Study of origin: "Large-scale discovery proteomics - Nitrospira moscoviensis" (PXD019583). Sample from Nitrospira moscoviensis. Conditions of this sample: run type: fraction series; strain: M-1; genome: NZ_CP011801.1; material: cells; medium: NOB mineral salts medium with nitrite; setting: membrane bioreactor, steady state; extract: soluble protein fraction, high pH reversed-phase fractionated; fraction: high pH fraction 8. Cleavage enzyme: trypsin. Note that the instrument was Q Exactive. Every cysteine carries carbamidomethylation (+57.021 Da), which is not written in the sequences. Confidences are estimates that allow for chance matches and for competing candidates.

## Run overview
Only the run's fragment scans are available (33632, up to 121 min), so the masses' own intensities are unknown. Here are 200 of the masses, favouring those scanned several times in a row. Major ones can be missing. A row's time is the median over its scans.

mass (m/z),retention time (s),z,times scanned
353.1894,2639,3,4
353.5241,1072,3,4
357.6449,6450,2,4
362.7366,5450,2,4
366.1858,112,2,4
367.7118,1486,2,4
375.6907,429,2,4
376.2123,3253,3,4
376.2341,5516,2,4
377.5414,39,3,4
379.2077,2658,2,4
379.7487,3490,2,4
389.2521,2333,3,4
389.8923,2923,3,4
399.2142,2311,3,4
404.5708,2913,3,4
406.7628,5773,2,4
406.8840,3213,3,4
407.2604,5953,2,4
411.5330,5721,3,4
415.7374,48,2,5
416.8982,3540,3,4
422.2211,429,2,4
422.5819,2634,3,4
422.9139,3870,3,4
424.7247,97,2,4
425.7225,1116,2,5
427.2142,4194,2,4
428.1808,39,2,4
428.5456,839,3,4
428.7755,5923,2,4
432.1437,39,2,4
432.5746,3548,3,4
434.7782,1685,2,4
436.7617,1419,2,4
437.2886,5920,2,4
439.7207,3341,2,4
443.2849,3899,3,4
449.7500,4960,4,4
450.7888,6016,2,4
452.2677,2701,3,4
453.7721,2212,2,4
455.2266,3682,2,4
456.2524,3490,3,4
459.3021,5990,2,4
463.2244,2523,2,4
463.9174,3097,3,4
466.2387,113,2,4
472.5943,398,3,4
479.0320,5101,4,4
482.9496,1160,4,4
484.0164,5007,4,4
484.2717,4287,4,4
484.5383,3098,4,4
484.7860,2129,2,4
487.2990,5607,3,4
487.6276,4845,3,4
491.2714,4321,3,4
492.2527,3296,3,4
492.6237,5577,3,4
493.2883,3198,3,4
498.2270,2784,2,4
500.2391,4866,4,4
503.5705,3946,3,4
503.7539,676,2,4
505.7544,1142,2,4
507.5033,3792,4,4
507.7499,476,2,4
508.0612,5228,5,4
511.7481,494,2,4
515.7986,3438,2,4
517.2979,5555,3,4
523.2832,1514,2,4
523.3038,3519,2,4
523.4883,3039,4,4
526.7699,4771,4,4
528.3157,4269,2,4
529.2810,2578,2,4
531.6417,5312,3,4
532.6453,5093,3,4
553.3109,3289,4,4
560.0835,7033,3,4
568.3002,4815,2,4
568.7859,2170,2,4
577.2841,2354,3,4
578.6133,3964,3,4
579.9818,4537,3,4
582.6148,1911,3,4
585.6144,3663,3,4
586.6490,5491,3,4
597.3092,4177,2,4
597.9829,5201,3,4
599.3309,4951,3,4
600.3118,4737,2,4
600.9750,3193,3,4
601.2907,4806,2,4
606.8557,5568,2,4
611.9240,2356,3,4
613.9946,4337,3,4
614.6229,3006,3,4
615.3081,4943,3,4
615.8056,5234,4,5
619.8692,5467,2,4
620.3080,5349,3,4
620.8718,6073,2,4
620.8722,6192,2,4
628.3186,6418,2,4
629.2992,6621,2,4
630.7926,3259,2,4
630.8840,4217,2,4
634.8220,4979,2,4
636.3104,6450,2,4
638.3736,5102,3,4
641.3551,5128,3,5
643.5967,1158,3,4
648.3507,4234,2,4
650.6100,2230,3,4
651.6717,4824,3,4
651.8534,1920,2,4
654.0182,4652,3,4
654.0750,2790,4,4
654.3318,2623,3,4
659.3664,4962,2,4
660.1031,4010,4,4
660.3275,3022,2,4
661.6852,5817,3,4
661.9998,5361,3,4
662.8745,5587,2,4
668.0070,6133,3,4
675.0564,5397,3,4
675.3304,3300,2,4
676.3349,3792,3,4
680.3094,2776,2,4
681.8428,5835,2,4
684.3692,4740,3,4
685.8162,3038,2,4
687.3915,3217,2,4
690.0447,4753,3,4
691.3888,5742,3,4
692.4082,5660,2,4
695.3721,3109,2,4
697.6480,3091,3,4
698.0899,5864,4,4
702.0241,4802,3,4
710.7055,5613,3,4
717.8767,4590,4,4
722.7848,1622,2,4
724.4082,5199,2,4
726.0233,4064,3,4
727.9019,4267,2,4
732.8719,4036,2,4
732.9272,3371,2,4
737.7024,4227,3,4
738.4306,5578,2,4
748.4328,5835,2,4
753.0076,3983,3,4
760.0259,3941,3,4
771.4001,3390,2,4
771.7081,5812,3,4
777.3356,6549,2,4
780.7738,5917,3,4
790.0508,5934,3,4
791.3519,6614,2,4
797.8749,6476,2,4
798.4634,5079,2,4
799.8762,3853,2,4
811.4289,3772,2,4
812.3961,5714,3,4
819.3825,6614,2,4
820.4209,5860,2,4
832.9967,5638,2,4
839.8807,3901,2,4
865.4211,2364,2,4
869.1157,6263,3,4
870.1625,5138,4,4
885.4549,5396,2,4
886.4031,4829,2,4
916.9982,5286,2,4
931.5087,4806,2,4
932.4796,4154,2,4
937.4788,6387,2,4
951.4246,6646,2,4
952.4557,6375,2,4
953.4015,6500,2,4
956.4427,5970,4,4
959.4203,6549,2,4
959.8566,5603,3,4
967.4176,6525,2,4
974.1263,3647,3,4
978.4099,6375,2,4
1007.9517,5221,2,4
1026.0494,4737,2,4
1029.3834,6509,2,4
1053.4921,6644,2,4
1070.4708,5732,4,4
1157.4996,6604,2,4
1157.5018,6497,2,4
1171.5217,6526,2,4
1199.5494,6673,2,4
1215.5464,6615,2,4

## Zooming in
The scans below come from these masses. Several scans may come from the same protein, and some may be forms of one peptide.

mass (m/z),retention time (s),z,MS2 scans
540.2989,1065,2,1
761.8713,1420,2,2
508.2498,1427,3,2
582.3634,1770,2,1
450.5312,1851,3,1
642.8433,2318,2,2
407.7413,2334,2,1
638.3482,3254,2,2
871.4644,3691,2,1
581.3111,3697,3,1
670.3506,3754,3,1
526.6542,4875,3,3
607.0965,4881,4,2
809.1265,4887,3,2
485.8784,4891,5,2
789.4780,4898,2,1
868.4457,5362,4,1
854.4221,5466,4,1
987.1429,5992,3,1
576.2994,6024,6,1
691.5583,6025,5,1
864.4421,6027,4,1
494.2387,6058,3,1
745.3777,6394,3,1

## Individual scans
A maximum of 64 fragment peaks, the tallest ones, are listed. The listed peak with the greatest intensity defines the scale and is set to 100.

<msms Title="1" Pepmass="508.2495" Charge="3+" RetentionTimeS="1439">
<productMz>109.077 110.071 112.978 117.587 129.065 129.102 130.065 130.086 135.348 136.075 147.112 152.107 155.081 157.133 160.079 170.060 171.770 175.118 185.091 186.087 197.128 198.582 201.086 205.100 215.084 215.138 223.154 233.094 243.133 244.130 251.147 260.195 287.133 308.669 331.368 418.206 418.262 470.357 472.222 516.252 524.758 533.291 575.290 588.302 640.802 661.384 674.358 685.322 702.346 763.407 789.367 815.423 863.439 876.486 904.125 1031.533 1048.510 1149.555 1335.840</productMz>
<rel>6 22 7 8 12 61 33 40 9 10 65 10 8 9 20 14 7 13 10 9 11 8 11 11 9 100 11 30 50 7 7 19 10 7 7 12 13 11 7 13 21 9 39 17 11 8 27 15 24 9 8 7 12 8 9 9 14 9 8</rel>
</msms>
Top hit: LEMTGQSDKDSAIK
Estimated confidence: firm
Runners-up: -
From: Lipoprotein (NITMOv2_2289, A0A0K2GCM1)
Annotation:
129.10  y1-H2O
130.09  y1-NH3
147.11  y1
186.09  GQ internal
205.10  MT-CO internal
215.08  MT-H2O internal
215.14  a2
233.09  MT internal
243.13  b2
260.20  y2
287.13  TGQ internal
418.26  y4
516.25  y10-NH3++
524.76  y10++
533.29  y5
575.29  y11++
640.80  y12++
661.38  y6
863.44  y8
1048.51  y10
1149.56  y11

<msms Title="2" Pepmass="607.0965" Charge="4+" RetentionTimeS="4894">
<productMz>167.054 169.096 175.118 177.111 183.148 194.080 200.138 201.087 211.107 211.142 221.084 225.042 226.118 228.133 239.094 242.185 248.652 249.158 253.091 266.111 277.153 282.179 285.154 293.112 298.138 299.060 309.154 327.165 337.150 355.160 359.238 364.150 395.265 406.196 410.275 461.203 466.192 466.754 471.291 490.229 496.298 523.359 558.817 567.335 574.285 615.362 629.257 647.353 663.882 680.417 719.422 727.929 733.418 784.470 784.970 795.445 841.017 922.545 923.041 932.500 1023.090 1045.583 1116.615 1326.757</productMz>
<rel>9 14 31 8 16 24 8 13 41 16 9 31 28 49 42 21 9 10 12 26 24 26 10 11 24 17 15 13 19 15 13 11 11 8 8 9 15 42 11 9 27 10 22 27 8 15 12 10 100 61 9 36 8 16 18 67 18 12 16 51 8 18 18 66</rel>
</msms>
Top hit: VQGPAEYLLKPLALHDLAHAIR
Estimated confidence: firm
Runners-up: -
From: histidine kinase (NITMOv2_0173, A0A0K2G6N9)
Annotation:
169.10  PA internal
175.12  y1
183.15  PL-CO internal
200.14  a2
201.09  AE internal
211.11  b2-NH3
211.14  PL internal
226.12  GPA internal
228.13  b2
242.19  LK internal
248.65  y4++
249.16  YL-CO internal
253.09  HD internal
277.15  YL internal
282.18  PLA internal
285.15  b3
293.11  EY internal
298.14  PAE internal
355.16  GPAE internal
359.24  y3
364.15  AEY internal
395.27  PLAL internal
406.20  EYL internal
410.28  KPLA internal
461.20  PAEY internal
466.75  y8++
496.30  y4
558.82  y10++
567.34  y5
574.29  PAEYL internal
615.36  y11++
663.88  y12++
680.42  y6
719.42  y13-NH3++
727.93  y13++
733.42  y20+++
784.47  y14++
784.97  y14++ M+1
795.45  y7
841.02  y15++
922.55  y16++
923.04  y16++ M+1
932.50  y8
1045.58  y9
1116.62  y10
1326.76  y12

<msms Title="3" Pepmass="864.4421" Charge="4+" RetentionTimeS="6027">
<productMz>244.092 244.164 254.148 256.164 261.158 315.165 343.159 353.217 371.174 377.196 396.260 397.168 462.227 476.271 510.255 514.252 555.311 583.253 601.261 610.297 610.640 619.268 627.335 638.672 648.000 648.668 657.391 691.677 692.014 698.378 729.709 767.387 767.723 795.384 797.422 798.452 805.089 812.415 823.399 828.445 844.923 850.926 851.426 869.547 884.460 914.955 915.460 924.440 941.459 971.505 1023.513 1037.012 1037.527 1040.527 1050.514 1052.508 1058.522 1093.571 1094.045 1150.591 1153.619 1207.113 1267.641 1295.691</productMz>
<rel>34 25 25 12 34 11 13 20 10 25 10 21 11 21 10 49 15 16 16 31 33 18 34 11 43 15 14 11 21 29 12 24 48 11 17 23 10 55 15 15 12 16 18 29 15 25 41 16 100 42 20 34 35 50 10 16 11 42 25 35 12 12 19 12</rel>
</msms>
Top hit: IAAPTRPISADTTHMHQLMLNLVENALHAMR picked at isotope +2
Estimated confidence: good
Runners-up: -
From: histidine kinase (NITMOv2_0173, A0A0K2G6N9)
Annotation:
244.09  EN internal
256.16  b3
343.16  VEN internal
353.22  b4
377.20  y3
462.23  y8-H2O++
514.25  y4
610.30  b17+++
627.34  y5
648.00  b18+++
691.68  b19+++
692.01  b19+++ M+1
698.38  y6
767.39  b21+++
767.72  b21+++ M+1
795.38  y7-NH3
805.09  b22+++
812.42  y7
850.93  b16++
851.43  b16++ M+1
914.96  b17++
915.46  b17++ M+1
924.44  y8-NH3
941.46  y8
971.51  b18++
1023.51  y9-NH3
1037.01  b19++
1040.53  y9
1093.57  b20++
1150.59  b21++
1153.62  y10
1207.11  b22++
1267.64  y11
1295.69  b13

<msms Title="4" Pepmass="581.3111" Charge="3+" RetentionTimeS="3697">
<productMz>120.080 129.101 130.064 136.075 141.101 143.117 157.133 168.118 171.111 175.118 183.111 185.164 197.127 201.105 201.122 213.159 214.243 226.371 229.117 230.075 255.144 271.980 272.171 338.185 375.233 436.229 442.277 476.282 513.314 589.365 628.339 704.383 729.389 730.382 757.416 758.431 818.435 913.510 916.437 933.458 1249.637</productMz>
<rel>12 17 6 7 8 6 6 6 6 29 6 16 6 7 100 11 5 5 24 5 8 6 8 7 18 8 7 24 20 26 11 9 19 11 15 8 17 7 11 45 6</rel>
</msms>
Top hit: VIAAASCGVAITDAAVPR
Estimated confidence: good
Runners-up: -
From: histidine kinase (NITMOv2_0173, A0A0K2G6N9)
Annotation:
175.12  y1
185.16  a2
213.16  b2
255.14  y2-NH3
272.17  y2
442.28  y4
513.31  y5
628.34  y6
729.39  y7
913.51  y9
Another precursor seems to contribute: DLDNDLTSLR/2 at m/z 581.29, with b2 229.12, y3 375.23, y4 476.28, y5 589.37, y7 818.44, y8 933.46

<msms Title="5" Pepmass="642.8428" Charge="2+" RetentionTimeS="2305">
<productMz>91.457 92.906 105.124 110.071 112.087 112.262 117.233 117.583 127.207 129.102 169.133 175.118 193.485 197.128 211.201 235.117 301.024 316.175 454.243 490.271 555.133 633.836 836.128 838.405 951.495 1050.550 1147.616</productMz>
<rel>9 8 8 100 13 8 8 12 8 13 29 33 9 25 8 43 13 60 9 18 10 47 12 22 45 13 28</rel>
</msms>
Top hit: HPVIYANPAFR
Estimated confidence: firm
Runners-up: -
From: histidine kinase (NITMOv2_0173, A0A0K2G6N9)
Annotation:
110.07  H immonium
112.09  R-NH3 immonium
169.13  PV-CO internal
175.12  y1
197.13  PV internal
235.12  b2
316.18  b3-H2O
490.27  y4
633.84  precursor-H2O++
838.41  y7
951.50  y8
1050.55  y9
1147.62  y10

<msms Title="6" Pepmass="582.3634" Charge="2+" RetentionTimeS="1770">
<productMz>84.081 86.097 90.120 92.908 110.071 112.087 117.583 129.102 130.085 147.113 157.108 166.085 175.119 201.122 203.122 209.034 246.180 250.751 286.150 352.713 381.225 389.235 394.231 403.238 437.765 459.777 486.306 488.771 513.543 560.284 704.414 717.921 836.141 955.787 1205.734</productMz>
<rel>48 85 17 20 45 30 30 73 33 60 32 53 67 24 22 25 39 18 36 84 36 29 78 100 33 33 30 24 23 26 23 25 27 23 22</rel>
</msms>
Top hit: RPLSLHTLVK
Estimated confidence: good
Runners-up: -
From: histidine kinase (NITMOv2_0173, A0A0K2G6N9)
Annotation:
84.08  K-NH3 immonium
86.10  L/I immonium
110.07  H immonium
112.09  R-NH3 immonium
129.10  y1-H2O
130.09  y1-NH3
147.11  y1
201.12  LS internal
246.18  y2
352.71  b6++
394.23  b7-H2O++
403.24  b7++
459.78  b8++
704.41  b6

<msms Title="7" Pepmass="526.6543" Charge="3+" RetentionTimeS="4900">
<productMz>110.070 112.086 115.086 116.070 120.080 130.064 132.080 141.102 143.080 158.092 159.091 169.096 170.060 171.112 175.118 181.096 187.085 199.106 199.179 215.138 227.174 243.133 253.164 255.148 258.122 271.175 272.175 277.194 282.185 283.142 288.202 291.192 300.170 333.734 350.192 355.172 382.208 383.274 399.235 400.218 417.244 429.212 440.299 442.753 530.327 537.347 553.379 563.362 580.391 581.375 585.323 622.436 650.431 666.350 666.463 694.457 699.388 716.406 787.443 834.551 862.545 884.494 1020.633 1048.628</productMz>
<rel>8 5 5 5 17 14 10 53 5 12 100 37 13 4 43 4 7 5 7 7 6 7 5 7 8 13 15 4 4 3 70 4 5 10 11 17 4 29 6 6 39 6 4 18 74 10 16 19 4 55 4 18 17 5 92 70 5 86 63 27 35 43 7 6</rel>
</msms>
Top hit: LLRPTIPAWIELR
Estimated confidence: firm
Runners-up: -
From: histidine kinase (NITMOv2_0173, A0A0K2G6N9)
Annotation:
112.09  R-NH3 immonium
141.10  PA-CO internal
158.09  y1-NH3
159.09  W immonium
169.10  PA internal
171.11  PT-CO internal
175.12  y1
181.10  PT-H2O internal
199.11  PT internal
199.18  a2
215.14  TI internal
227.17  b2
243.13  IE internal
258.12  AW internal
271.18  y2-NH3
272.18  WI-CO internal
282.19  b5-H2O++
288.20  y2
291.19  b5++
300.17  WI internal
350.19  y5-NH3++
355.17  PAW internal
383.27  b3
399.24  y3-H2O
400.22  y3-NH3
417.24  y3
429.21  WIE internal
442.75  y7++
530.33  y4
553.38  a5
563.36  b5-H2O
581.38  b5
666.46  a6
694.46  b6
716.41  y5
787.44  y6
834.55  a8
862.55  b8
884.49  y7
1020.63  a9
1048.63  b9

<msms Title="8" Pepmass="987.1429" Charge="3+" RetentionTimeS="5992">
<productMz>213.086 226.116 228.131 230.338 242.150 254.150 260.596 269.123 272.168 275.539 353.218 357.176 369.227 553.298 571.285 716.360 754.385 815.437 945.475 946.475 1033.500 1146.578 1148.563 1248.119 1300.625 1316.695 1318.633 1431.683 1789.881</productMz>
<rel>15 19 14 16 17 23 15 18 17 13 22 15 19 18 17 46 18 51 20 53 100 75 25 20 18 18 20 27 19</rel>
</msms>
Top hit: LAVESAPN[+0.9840]GMLMANQDGIISMVNGQIER
Estimated confidence: tentative
Runners-up: LAVESAPNGMLMAN[+0.9840]QDGIISMVNGQIER, speculative
From: histidine kinase (NITMOv2_0173, A0A0K2G6N9), if the peptide is right
Annotation for the first candidate:
213.09  PN[+0.9840] internal
242.15  QI internal
553.30  b6-H2O
716.36  y6
815.44  y7
946.48  y8
1033.50  y9
1146.58  y10
1316.70  y12

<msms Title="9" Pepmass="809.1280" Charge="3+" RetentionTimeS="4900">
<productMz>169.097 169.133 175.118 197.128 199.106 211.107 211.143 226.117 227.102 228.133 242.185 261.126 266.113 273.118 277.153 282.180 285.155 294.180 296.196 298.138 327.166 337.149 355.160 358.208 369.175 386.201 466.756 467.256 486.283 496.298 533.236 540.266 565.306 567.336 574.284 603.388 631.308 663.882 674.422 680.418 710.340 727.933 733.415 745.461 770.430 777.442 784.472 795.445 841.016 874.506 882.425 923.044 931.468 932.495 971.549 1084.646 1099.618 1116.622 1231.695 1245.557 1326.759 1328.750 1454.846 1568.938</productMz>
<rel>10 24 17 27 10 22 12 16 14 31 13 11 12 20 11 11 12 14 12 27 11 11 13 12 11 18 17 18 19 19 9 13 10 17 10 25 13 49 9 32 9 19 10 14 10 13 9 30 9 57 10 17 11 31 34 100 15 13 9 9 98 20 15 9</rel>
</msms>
Same neutral mass as scan 2, at another charge and at about the same time. Shared peaks include scan 2's y8++, y10, y12, y12++, y13++, y14++, y15++ and y20+++.
Top hit: VQGPAEYLLKPLALHDLAHAIR
Estimated confidence: firm
Runners-up: -
From: histidine kinase (NITMOv2_0173, A0A0K2G6N9)
Annotation:
175.12  y1
211.11  b2-NH3
226.12  GPA internal
228.13  b2
282.18  PLA internal
285.16  b3
298.14  PAE internal
355.16  GPAE internal
466.76  y8++
467.26  y8++ M+1
496.30  y4
567.34  y5
574.28  PAEYL internal
663.88  y12++
680.42  y6
727.93  y13++
733.42  y20+++
784.47  y14++
795.45  y7
841.02  y15++
932.50  y8
1099.62  b10
1116.62  y10
1326.76  y12
1454.85  y13

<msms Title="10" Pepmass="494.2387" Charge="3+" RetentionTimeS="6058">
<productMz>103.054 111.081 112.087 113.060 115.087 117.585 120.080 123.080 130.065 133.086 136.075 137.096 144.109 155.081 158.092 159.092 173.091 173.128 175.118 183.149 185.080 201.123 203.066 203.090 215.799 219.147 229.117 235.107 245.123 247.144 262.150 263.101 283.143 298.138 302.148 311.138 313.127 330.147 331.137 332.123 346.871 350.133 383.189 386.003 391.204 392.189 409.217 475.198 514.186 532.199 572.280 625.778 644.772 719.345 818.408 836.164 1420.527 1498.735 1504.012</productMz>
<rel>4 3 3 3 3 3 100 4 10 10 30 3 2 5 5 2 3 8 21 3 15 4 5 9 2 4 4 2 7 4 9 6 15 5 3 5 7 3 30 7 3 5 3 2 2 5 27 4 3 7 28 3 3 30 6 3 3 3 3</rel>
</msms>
Top hit: EAFDSLVFYFSR
Estimated confidence: firm
Runners-up: -
From: Lipoprotein (NITMOv2_2289, A0A0K2GCM1)
Annotation:
112.09  R-NH3 immonium
120.08  F immonium
136.08  Y immonium
158.09  y1-NH3
173.09  a2
173.13  SL-CO internal
175.12  y1
201.12  SL internal
203.07  DS internal
219.15  VF-CO internal
235.11  FS internal
245.12  y2-NH3
247.14  VF internal
262.15  y2
263.10  FD internal
283.14  FY-CO internal
311.14  FY internal
330.15  b3-H2O
332.12  FDS-H2O internal
350.13  FDS internal
391.20  y3-H2O
392.19  y3-NH3
409.22  y3
532.20  b5-H2O
572.28  y4
719.35  y5
818.41  y6

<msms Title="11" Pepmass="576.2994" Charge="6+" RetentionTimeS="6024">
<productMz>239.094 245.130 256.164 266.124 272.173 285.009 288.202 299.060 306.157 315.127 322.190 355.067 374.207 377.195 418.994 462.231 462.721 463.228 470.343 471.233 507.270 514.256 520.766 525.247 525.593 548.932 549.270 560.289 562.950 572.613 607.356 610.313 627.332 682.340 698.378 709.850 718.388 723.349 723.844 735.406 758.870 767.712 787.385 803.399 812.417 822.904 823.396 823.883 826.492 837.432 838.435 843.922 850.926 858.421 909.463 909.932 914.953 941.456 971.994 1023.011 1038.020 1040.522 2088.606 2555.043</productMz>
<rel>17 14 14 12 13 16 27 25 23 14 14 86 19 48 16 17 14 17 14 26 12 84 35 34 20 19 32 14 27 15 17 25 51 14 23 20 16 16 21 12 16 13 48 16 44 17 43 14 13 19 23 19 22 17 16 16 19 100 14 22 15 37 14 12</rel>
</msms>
Top hit: IAAPTRPISADTTHMHQLMLNLVENALHAMR
Estimated confidence: good
Runners-up: -
From: histidine kinase (NITMOv2_0173, A0A0K2G6N9)
Annotation:
245.13  LM internal
256.16  b3
266.12  HQ internal
306.16  y2
315.13  ENA internal
377.20  y3
462.23  y8-H2O++
462.72  y8-NH3++
471.23  y8++
514.26  y4
520.77  y9++
610.31  b17+++
627.33  y5
698.38  y6
787.39  y20+++
812.42  y7
850.93  b16++
914.95  b17++
941.46  y8
1040.52  y9

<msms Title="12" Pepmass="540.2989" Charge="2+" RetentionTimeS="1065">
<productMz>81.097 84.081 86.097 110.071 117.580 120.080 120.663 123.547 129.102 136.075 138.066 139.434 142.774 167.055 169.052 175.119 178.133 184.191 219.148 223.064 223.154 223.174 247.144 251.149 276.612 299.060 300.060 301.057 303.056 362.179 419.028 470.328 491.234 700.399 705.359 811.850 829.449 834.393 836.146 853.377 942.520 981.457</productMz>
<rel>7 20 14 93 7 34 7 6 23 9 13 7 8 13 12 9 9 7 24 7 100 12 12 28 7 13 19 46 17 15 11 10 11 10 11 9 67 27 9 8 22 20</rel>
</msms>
Top hit: HIEQVVAAGR
Estimated confidence: good
Runners-up: -
From: histidine kinase (NITMOv2_0173, A0A0K2G6N9)
Annotation:
86.10  L/I immonium
110.07  H immonium
175.12  y1
223.15  a2
251.15  b2
362.18  b3-H2O
700.40  y7
829.45  y8
942.52  y9

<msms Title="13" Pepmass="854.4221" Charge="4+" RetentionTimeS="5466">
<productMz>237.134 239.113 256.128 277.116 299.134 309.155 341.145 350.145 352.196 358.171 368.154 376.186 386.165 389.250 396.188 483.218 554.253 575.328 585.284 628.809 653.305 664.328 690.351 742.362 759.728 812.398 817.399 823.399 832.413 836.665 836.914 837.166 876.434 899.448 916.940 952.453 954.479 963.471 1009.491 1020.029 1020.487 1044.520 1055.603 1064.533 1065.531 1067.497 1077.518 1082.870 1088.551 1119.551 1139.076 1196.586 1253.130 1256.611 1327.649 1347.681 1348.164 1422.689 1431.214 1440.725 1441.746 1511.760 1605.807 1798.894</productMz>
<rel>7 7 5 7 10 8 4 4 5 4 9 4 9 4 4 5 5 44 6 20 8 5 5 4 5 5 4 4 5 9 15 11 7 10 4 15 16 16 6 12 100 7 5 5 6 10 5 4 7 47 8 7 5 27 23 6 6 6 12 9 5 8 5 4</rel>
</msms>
Top hit: APPNSSPASTLDTHLQSAQALAHVGSWDWTIR
Estimated confidence: firm
Runners-up: -
From: histidine kinase (NITMOv2_0173, A0A0K2G6N9)
Annotation:
237.13  HV internal
239.11  TH internal
256.13  SPA internal
299.13  PNS internal
309.16  PPN internal
352.20  THL internal
358.17  SAQA internal
386.17  PNSS internal
389.25  y3
396.19  PPNS internal
483.22  PPNSS internal
554.25  b6
575.33  y4
585.28  PASTLD internal
628.81  y10++
664.33  y11++
690.35  y5
759.73  y20+++
812.40  y30++++
836.67  y31++++
836.91  y31++++ M+1
837.17  y31++++ M+2
876.43  y6
899.45  y16++
952.45  b19++
954.48  y26+++
963.47  y7
1009.49  b29+++
1020.03  y18++
1020.49  y8
1044.52  b21++
1082.87  y30+++
1088.55  y19++
1119.55  y9
1139.08  y20++
1196.59  y21++
1253.13  y22++
1256.61  y10
1327.65  y11
1422.69  y26-NH3++
1431.21  y26++
1440.73  y12
1511.76  y13

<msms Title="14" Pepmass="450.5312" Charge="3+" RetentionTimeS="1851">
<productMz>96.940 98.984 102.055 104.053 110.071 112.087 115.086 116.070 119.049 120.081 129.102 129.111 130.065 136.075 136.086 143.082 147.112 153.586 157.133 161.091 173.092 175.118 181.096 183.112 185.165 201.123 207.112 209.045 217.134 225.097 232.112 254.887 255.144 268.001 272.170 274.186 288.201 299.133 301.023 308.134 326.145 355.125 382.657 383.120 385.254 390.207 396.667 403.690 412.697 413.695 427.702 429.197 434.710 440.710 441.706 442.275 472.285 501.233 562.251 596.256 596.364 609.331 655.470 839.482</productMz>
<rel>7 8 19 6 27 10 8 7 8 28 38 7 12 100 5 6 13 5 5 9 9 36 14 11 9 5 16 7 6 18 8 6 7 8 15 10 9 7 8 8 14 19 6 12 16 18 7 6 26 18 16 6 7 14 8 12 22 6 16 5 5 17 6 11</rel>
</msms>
Top hit: SHTWFEGDGSAR
Estimated confidence: good
Runners-up: -
From: histidine kinase (NITMOv2_0173, A0A0K2G6N9)
Annotation:
102.06  E immonium
110.07  H immonium
112.09  R-NH3 immonium
120.08  F immonium
129.11  R immonium
175.12  y1
225.10  b2
308.13  b3-H2O
326.15  b3
390.21  y4
562.25  y6

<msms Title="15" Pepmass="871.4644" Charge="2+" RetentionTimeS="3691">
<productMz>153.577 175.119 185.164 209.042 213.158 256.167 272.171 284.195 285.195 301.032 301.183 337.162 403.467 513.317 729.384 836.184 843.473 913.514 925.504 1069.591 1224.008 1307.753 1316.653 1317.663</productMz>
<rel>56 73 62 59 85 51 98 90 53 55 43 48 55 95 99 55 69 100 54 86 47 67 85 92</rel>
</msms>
Same neutral mass as scan 4, at another charge and at about the same time. Recurring here: that scan's b2, y1, y2, y5, y7 and y9.
Top hit: VIAAASCGVAITDAAVPR
Estimated confidence: firm
Runners-up: -
From: histidine kinase (NITMOv2_0173, A0A0K2G6N9)
Annotation:
175.12  y1
185.16  a2
213.16  b2
256.17  IAA internal
272.17  y2
284.20  b3
513.32  y5
729.38  y7
913.51  y9
1069.59  y11
1316.65  y13
1317.66  y13 M+1

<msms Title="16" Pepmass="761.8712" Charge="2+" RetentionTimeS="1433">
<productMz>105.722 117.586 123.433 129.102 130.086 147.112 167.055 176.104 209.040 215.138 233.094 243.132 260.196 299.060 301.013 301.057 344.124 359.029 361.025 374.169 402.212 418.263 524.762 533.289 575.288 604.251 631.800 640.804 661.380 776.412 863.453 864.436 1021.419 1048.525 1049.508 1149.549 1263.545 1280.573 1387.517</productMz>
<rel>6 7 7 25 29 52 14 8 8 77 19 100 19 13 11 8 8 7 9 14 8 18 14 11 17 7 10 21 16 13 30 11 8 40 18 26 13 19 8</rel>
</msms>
The same neutral mass as scan 1, at another charge and at about the same time. Recurring here: scan 1's y4, y5, y6, y8, y10, y10++, y11++ and y12++.
Top hit: LEMTGQSDKDSAIK
Estimated confidence: firm
Runners-up: -
From: Lipoprotein (NITMOv2_2289, A0A0K2GCM1)
Annotation:
129.10  y1-H2O
130.09  y1-NH3
147.11  y1
215.14  a2
233.09  MT internal
243.13  b2
260.20  y2
374.17  b3
418.26  y4
524.76  y10++
533.29  y5
575.29  y11++
631.80  y12-H2O++
640.80  y12++
661.38  y6
776.41  y7
863.45  y8
1048.53  y10
1263.55  b12

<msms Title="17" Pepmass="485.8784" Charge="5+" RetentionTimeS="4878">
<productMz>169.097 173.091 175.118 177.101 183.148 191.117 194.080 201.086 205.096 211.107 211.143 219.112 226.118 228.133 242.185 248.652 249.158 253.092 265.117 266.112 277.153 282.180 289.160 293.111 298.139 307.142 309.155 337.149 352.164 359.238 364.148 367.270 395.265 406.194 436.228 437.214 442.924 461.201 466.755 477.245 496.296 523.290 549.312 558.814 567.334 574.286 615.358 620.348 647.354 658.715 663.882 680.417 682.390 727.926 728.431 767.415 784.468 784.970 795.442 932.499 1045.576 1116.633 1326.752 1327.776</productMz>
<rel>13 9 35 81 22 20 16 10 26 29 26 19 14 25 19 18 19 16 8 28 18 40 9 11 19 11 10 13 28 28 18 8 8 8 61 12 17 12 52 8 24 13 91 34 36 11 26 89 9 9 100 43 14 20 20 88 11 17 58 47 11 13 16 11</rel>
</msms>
Same neutral mass as scan 2, in a different charge state and at about the same time. Recurring here: scan 2's y8++, y9, y10++, y11++, y12, y12++, y13++ and y14++.
Top hit: VQGPAEYLLKPLALHDLAHAIR
Estimated confidence: firm
Runners-up: -
From: histidine kinase (NITMOv2_0173, A0A0K2G6N9)
Annotation:
169.10  PA internal
173.09  AE-CO internal
175.12  y1
183.15  PL-CO internal
201.09  AE internal
211.11  b2-NH3
211.14  PL internal
226.12  GPA internal
228.13  b2
242.19  LK internal
248.65  y4++
249.16  YL-CO internal
253.09  HD internal
265.12  EY-CO internal
277.15  YL internal
282.18  PLA internal
293.11  EY internal
298.14  PAE internal
359.24  y3
364.15  AEY internal
395.27  PLAL internal
406.19  EYL internal
437.21  ALHD internal
442.92  y12+++
461.20  PAEY internal
466.76  y8++
496.30  y4
523.29  y9++
558.81  y10++
567.33  y5
574.29  PAEYL internal
615.36  y11++
620.35  b17+++
663.88  y12++
680.42  y6
727.93  y13++
728.43  y13++ M+1
784.47  y14++
784.97  y14++ M+1
795.44  y7
932.50  y8
1045.58  y9
1326.75  y12

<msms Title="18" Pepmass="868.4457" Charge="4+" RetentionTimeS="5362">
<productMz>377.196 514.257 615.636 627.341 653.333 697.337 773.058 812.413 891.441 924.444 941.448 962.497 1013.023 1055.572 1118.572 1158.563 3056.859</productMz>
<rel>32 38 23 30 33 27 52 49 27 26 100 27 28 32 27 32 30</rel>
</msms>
Top hit: IAAPTRPISADTTHMHQLM[+15.9949]LNLVENALHAMR picked at isotope +2
Estimated confidence: speculative
Runners-up: IAAPTRPISADTTHM[+15.9949]HQLMLNLVENALHAMR picked at isotope +2, speculative
From: histidine kinase (NITMOv2_0173, A0A0K2G6N9), if the peptide is right
Annotation for the first candidate:
377.20  y3
514.26  y4
627.34  y5
812.41  y7
924.44  y8-NH3
941.45  y8
962.50  b18-H2O++
1158.56  b21++

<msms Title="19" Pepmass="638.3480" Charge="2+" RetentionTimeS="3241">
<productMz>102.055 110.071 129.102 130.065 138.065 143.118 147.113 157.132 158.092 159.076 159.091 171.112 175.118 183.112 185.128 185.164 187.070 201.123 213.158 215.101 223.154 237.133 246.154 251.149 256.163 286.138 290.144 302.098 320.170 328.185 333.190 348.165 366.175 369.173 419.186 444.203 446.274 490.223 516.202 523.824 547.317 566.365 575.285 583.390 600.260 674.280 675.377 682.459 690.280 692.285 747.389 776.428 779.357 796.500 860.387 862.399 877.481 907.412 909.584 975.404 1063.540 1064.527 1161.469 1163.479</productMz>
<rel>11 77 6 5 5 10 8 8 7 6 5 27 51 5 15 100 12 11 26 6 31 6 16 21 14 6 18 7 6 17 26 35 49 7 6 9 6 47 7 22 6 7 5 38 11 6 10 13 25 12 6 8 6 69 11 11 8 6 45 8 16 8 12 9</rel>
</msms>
Top hit: LVDATTGATIWK
Estimated confidence: firm
Runners-up: -
From: Lipoprotein (NITMOv2_2289, A0A0K2GCM1)
Annotation:
129.10  y1-H2O
147.11  y1
159.09  W immonium
185.16  a2
213.16  b2
286.14  VDA internal
328.19  b3
333.19  y2
446.27  y3
547.32  y4
675.38  y6
776.43  y7
877.48  y8
1063.54  y10
Another precursor seems to contribute: EVHINVPLVVR/2 at m/z 637.88, with y1 175.12, b3 366.18, y5 583.39, y6 682.46, y7 796.50, y8 909.58

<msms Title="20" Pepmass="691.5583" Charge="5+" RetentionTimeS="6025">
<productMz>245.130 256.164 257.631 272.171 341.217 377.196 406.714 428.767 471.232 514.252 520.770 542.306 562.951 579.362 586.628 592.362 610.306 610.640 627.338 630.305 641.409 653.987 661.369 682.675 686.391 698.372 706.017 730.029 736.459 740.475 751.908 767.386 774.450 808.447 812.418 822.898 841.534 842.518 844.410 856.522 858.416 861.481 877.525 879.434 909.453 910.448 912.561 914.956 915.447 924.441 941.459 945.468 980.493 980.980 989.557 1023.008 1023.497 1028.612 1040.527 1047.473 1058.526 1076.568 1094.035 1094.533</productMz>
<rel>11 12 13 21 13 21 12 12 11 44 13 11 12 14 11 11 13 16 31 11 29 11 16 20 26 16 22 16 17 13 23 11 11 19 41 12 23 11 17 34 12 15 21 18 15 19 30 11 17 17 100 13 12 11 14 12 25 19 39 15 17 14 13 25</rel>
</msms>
Top hit: IAAPTRPISADTTHMHQLMLNLVENALHAMR picked at isotope +1
Estimated confidence: good
Runners-up: -
From: histidine kinase (NITMOv2_0173, A0A0K2G6N9)
Annotation:
256.16  b3
257.63  y4++
341.22  LNL internal
377.20  y3
406.71  y7++
471.23  y8++
514.25  y4
520.77  y9++
592.36  b6-H2O
610.31  b17+++
610.64  b17+++ M+1
627.34  y5
698.37  y6
767.39  b21+++
812.42  y7
914.96  b17++
924.44  y8-NH3
941.46  y8
1023.50  y9-NH3
1040.53  y9
1076.57  b11-NH3

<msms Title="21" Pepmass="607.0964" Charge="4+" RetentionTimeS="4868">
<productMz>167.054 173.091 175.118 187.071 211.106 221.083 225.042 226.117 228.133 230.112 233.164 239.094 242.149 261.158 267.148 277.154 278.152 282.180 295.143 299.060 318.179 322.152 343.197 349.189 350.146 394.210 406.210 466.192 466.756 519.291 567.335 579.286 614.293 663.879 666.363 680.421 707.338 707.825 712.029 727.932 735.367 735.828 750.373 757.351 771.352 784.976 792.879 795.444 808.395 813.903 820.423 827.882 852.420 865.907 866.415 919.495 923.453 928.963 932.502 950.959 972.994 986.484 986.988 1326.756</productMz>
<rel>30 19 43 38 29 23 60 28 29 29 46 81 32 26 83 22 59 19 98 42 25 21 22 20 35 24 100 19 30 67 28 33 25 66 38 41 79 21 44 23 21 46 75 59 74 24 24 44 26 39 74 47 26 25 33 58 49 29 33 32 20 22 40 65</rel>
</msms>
The same precursor as scan 2 and at about the same time. Recurring here: that scan's y5, y6, y7, y8, y8++, y12, y12++ and y13++.
Top hit: VQGPAEYLLKPLALHDLAHAIR
Estimated confidence: good
Runners-up: -
From: histidine kinase (NITMOv2_0173, A0A0K2G6N9)
Annotation:
175.12  y1
211.11  b2-NH3
228.13  b2
267.15  b3-H2O
466.76  y8++
567.34  y5
663.88  y12++
680.42  y6
727.93  y13++
795.44  y7
932.50  y8
1326.76  y12

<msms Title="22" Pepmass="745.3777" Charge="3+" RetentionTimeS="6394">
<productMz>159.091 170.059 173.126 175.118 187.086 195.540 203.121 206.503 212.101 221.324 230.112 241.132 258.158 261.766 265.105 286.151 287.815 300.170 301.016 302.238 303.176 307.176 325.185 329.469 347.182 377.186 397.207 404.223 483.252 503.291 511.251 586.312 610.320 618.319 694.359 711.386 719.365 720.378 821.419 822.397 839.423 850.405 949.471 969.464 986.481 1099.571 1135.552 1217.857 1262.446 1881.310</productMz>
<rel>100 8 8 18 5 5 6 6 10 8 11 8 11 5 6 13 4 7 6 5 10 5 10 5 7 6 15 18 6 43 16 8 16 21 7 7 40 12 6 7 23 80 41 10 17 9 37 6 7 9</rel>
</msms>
Top hit: NPLGEVTQFIWVMTDVTQR
Estimated confidence: firm
Runners-up: -
From: histidine kinase (NITMOv2_0173, A0A0K2G6N9)
Annotation:
159.09  W immonium
175.12  y1
212.10  b2
230.11  TQ internal
286.15  y2-NH3
300.17  IW internal
303.18  y2
307.18  b3-H2O
325.19  b3
397.21  PLGE internal
404.22  y3
483.25  a5
503.29  y4
511.25  b5
610.32  b6
618.32  y5
719.37  y6
821.42  b8-H2O
822.40  b8-NH3
839.42  b8
850.41  y7
949.47  y8
969.46  b9-NH3
986.48  b9
1099.57  b10
1135.55  y9

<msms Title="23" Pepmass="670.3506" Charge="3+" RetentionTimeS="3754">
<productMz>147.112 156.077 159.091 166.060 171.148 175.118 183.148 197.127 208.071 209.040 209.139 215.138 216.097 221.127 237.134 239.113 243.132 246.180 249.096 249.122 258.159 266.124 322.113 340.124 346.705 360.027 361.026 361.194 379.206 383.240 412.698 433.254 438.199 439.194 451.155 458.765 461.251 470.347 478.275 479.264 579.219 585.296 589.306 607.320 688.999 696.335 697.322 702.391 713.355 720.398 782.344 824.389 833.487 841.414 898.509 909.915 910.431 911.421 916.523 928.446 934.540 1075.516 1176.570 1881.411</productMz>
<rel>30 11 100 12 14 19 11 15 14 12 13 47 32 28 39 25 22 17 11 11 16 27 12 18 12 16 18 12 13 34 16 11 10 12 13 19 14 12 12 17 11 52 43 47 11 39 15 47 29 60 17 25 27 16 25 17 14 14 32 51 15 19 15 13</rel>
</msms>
Top hit: ELVHQLLTFSQQSDHVK
Estimated confidence: firm
Runners-up: -
From: histidine kinase (NITMOv2_0173, A0A0K2G6N9)
Annotation:
147.11  y1
209.14  VH-CO internal
215.14  a2
216.10  SQ internal
221.13  TF-CO internal
237.13  VH internal
243.13  b2
246.18  y2
249.12  TF internal
266.12  HQ internal
322.11  SDH-H2O internal
340.12  SDH internal
379.21  HQL internal
383.24  y3
412.70  y7-NH3++
439.19  SDHV internal
458.77  b8-H2O++
461.25  b4-H2O
478.28  LVHQ internal
479.26  b4
585.30  y5
589.31  b5-H2O
607.32  b5
696.34  y6-NH3
702.39  b6-H2O
713.36  y6
720.40  b6
824.39  y7-NH3
833.49  b7
841.41  y7
910.43  y8-H2O
911.42  y8-NH3
916.52  b8-H2O
928.45  y8
934.54  b8
1075.52  y9
1176.57  y10

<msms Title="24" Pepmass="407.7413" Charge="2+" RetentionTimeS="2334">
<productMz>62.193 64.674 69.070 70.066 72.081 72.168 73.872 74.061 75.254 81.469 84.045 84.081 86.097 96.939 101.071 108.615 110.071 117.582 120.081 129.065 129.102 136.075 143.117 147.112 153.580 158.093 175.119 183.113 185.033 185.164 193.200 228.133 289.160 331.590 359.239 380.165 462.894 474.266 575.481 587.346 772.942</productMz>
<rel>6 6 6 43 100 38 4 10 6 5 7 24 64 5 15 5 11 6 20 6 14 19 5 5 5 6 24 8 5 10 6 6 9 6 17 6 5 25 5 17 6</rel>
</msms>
Top hit: GAVLDALR
Estimated confidence: firm
Runners-up: -
From: histidine kinase (NITMOv2_0173, A0A0K2G6N9)
Annotation:
72.08  V immonium
86.10  L/I immonium
101.07  a2
129.07  b2
158.09  y1-NH3
175.12  y1
228.13  b3
359.24  y3
474.27  y4
587.35  y5

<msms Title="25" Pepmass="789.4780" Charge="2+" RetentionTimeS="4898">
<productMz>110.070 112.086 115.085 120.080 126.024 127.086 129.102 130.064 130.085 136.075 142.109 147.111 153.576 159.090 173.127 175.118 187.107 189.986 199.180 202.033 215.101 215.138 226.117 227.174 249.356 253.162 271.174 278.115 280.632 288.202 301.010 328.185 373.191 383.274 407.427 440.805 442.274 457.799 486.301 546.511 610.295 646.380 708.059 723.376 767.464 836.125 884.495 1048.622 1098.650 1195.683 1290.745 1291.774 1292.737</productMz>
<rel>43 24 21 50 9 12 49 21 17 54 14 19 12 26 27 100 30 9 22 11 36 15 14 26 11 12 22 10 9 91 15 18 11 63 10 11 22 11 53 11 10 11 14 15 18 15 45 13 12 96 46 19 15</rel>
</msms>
The same neutral mass as scan 7, in a different charge state and at about the same time. The peaks in common include scan 7's b2, b3, b9, y1, y2 and y7.
Top hit: LLRPTIPAWIELR
Estimated confidence: firm
Runners-up: -
From: histidine kinase (NITMOv2_0173, A0A0K2G6N9)
Annotation:
112.09  R-NH3 immonium
159.09  W immonium
175.12  y1
199.18  a2
215.14  TI internal
227.17  b2
271.17  y2-NH3
288.20  y2
383.27  b3
884.50  y7
1048.62  b9
1195.68  y10
1290.75  b11

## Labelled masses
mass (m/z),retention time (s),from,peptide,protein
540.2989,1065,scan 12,HIEQVVAAGR,histidine kinase (A0A0K2G6N9)
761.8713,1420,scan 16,LEMTGQSDKDSAIK,Lipoprotein (A0A0K2GCM1)
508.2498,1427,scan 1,LEMTGQSDKDSAIK,Lipoprotein (A0A0K2GCM1)
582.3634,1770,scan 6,RPLSLHTLVK,histidine kinase (A0A0K2G6N9)
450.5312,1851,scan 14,SHTWFEGDGSAR,histidine kinase (A0A0K2G6N9)
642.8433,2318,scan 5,HPVIYANPAFR,histidine kinase (A0A0K2G6N9)
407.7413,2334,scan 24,GAVLDALR,histidine kinase (A0A0K2G6N9)
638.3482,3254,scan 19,LVDATTGATIWK,Lipoprotein (A0A0K2GCM1)
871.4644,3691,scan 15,VIAAASCGVAITDAAVPR,histidine kinase (A0A0K2G6N9)
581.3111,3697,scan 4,VIAAASCGVAITDAAVPR,histidine kinase (A0A0K2G6N9)
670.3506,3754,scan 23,ELVHQLLTFSQQSDHVK,histidine kinase (A0A0K2G6N9)
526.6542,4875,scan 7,LLRPTIPAWIELR,histidine kinase (A0A0K2G6N9)
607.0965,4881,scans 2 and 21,VQGPAEYLLKPLALHDLAHAIR,histidine kinase (A0A0K2G6N9)
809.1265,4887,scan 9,VQGPAEYLLKPLALHDLAHAIR,histidine kinase (A0A0K2G6N9)
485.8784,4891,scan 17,VQGPAEYLLKPLALHDLAHAIR,histidine kinase (A0A0K2G6N9)
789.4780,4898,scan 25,LLRPTIPAWIELR,histidine kinase (A0A0K2G6N9)
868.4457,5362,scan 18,IAAPTRPISADTTHMHQLM[+15.9949]LNLVENALHAMR picked at isotope +2 (only a guess),"histidine kinase (A0A0K2G6N9), if the peptide is right"
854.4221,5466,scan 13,APPNSSPASTLDTHLQSAQALAHVGSWDWTIR,histidine kinase (A0A0K2G6N9)
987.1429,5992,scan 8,LAVESAPN[+0.9840]GMLMANQDGIISMVNGQIER (only a guess),"histidine kinase (A0A0K2G6N9), if the peptide is right"
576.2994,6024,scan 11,IAAPTRPISADTTHMHQLMLNLVENALHAMR,histidine kinase (A0A0K2G6N9)
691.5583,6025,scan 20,IAAPTRPISADTTHMHQLMLNLVENALHAMR picked at isotope +1,histidine kinase (A0A0K2G6N9)
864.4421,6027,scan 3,IAAPTRPISADTTHMHQLMLNLVENALHAMR picked at isotope +2,histidine kinase (A0A0K2G6N9)
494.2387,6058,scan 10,EAFDSLVFYFSR,Lipoprotein (A0A0K2GCM1)
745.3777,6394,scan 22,NPLGEVTQFIWVMTDVTQR,histidine kinase (A0A0K2G6N9)

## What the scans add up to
- Scans 1, 10, 16 and 19: 3 peptides of Lipoprotein (NITMOv2_2289, A0A0K2GCM1). These scans cover residues 92-117 and 154-165 of its 205 residues.
- Scans 2, 3, 4, 5, 6, 7, 9, 11, 12, 13, 14, 15, 17, 20, 21, 22, 23, 24 and 25: 12 peptides of histidine kinase (NITMOv2_0173, A0A0K2G6N9). These scans cover residues 35-63, 129-147, 156-187, 480-487, 518-529, 598-607, 611-637, 642-654, 657-687 and 901-922 of its 956 residues. Scans 8 and 18 may belong here too.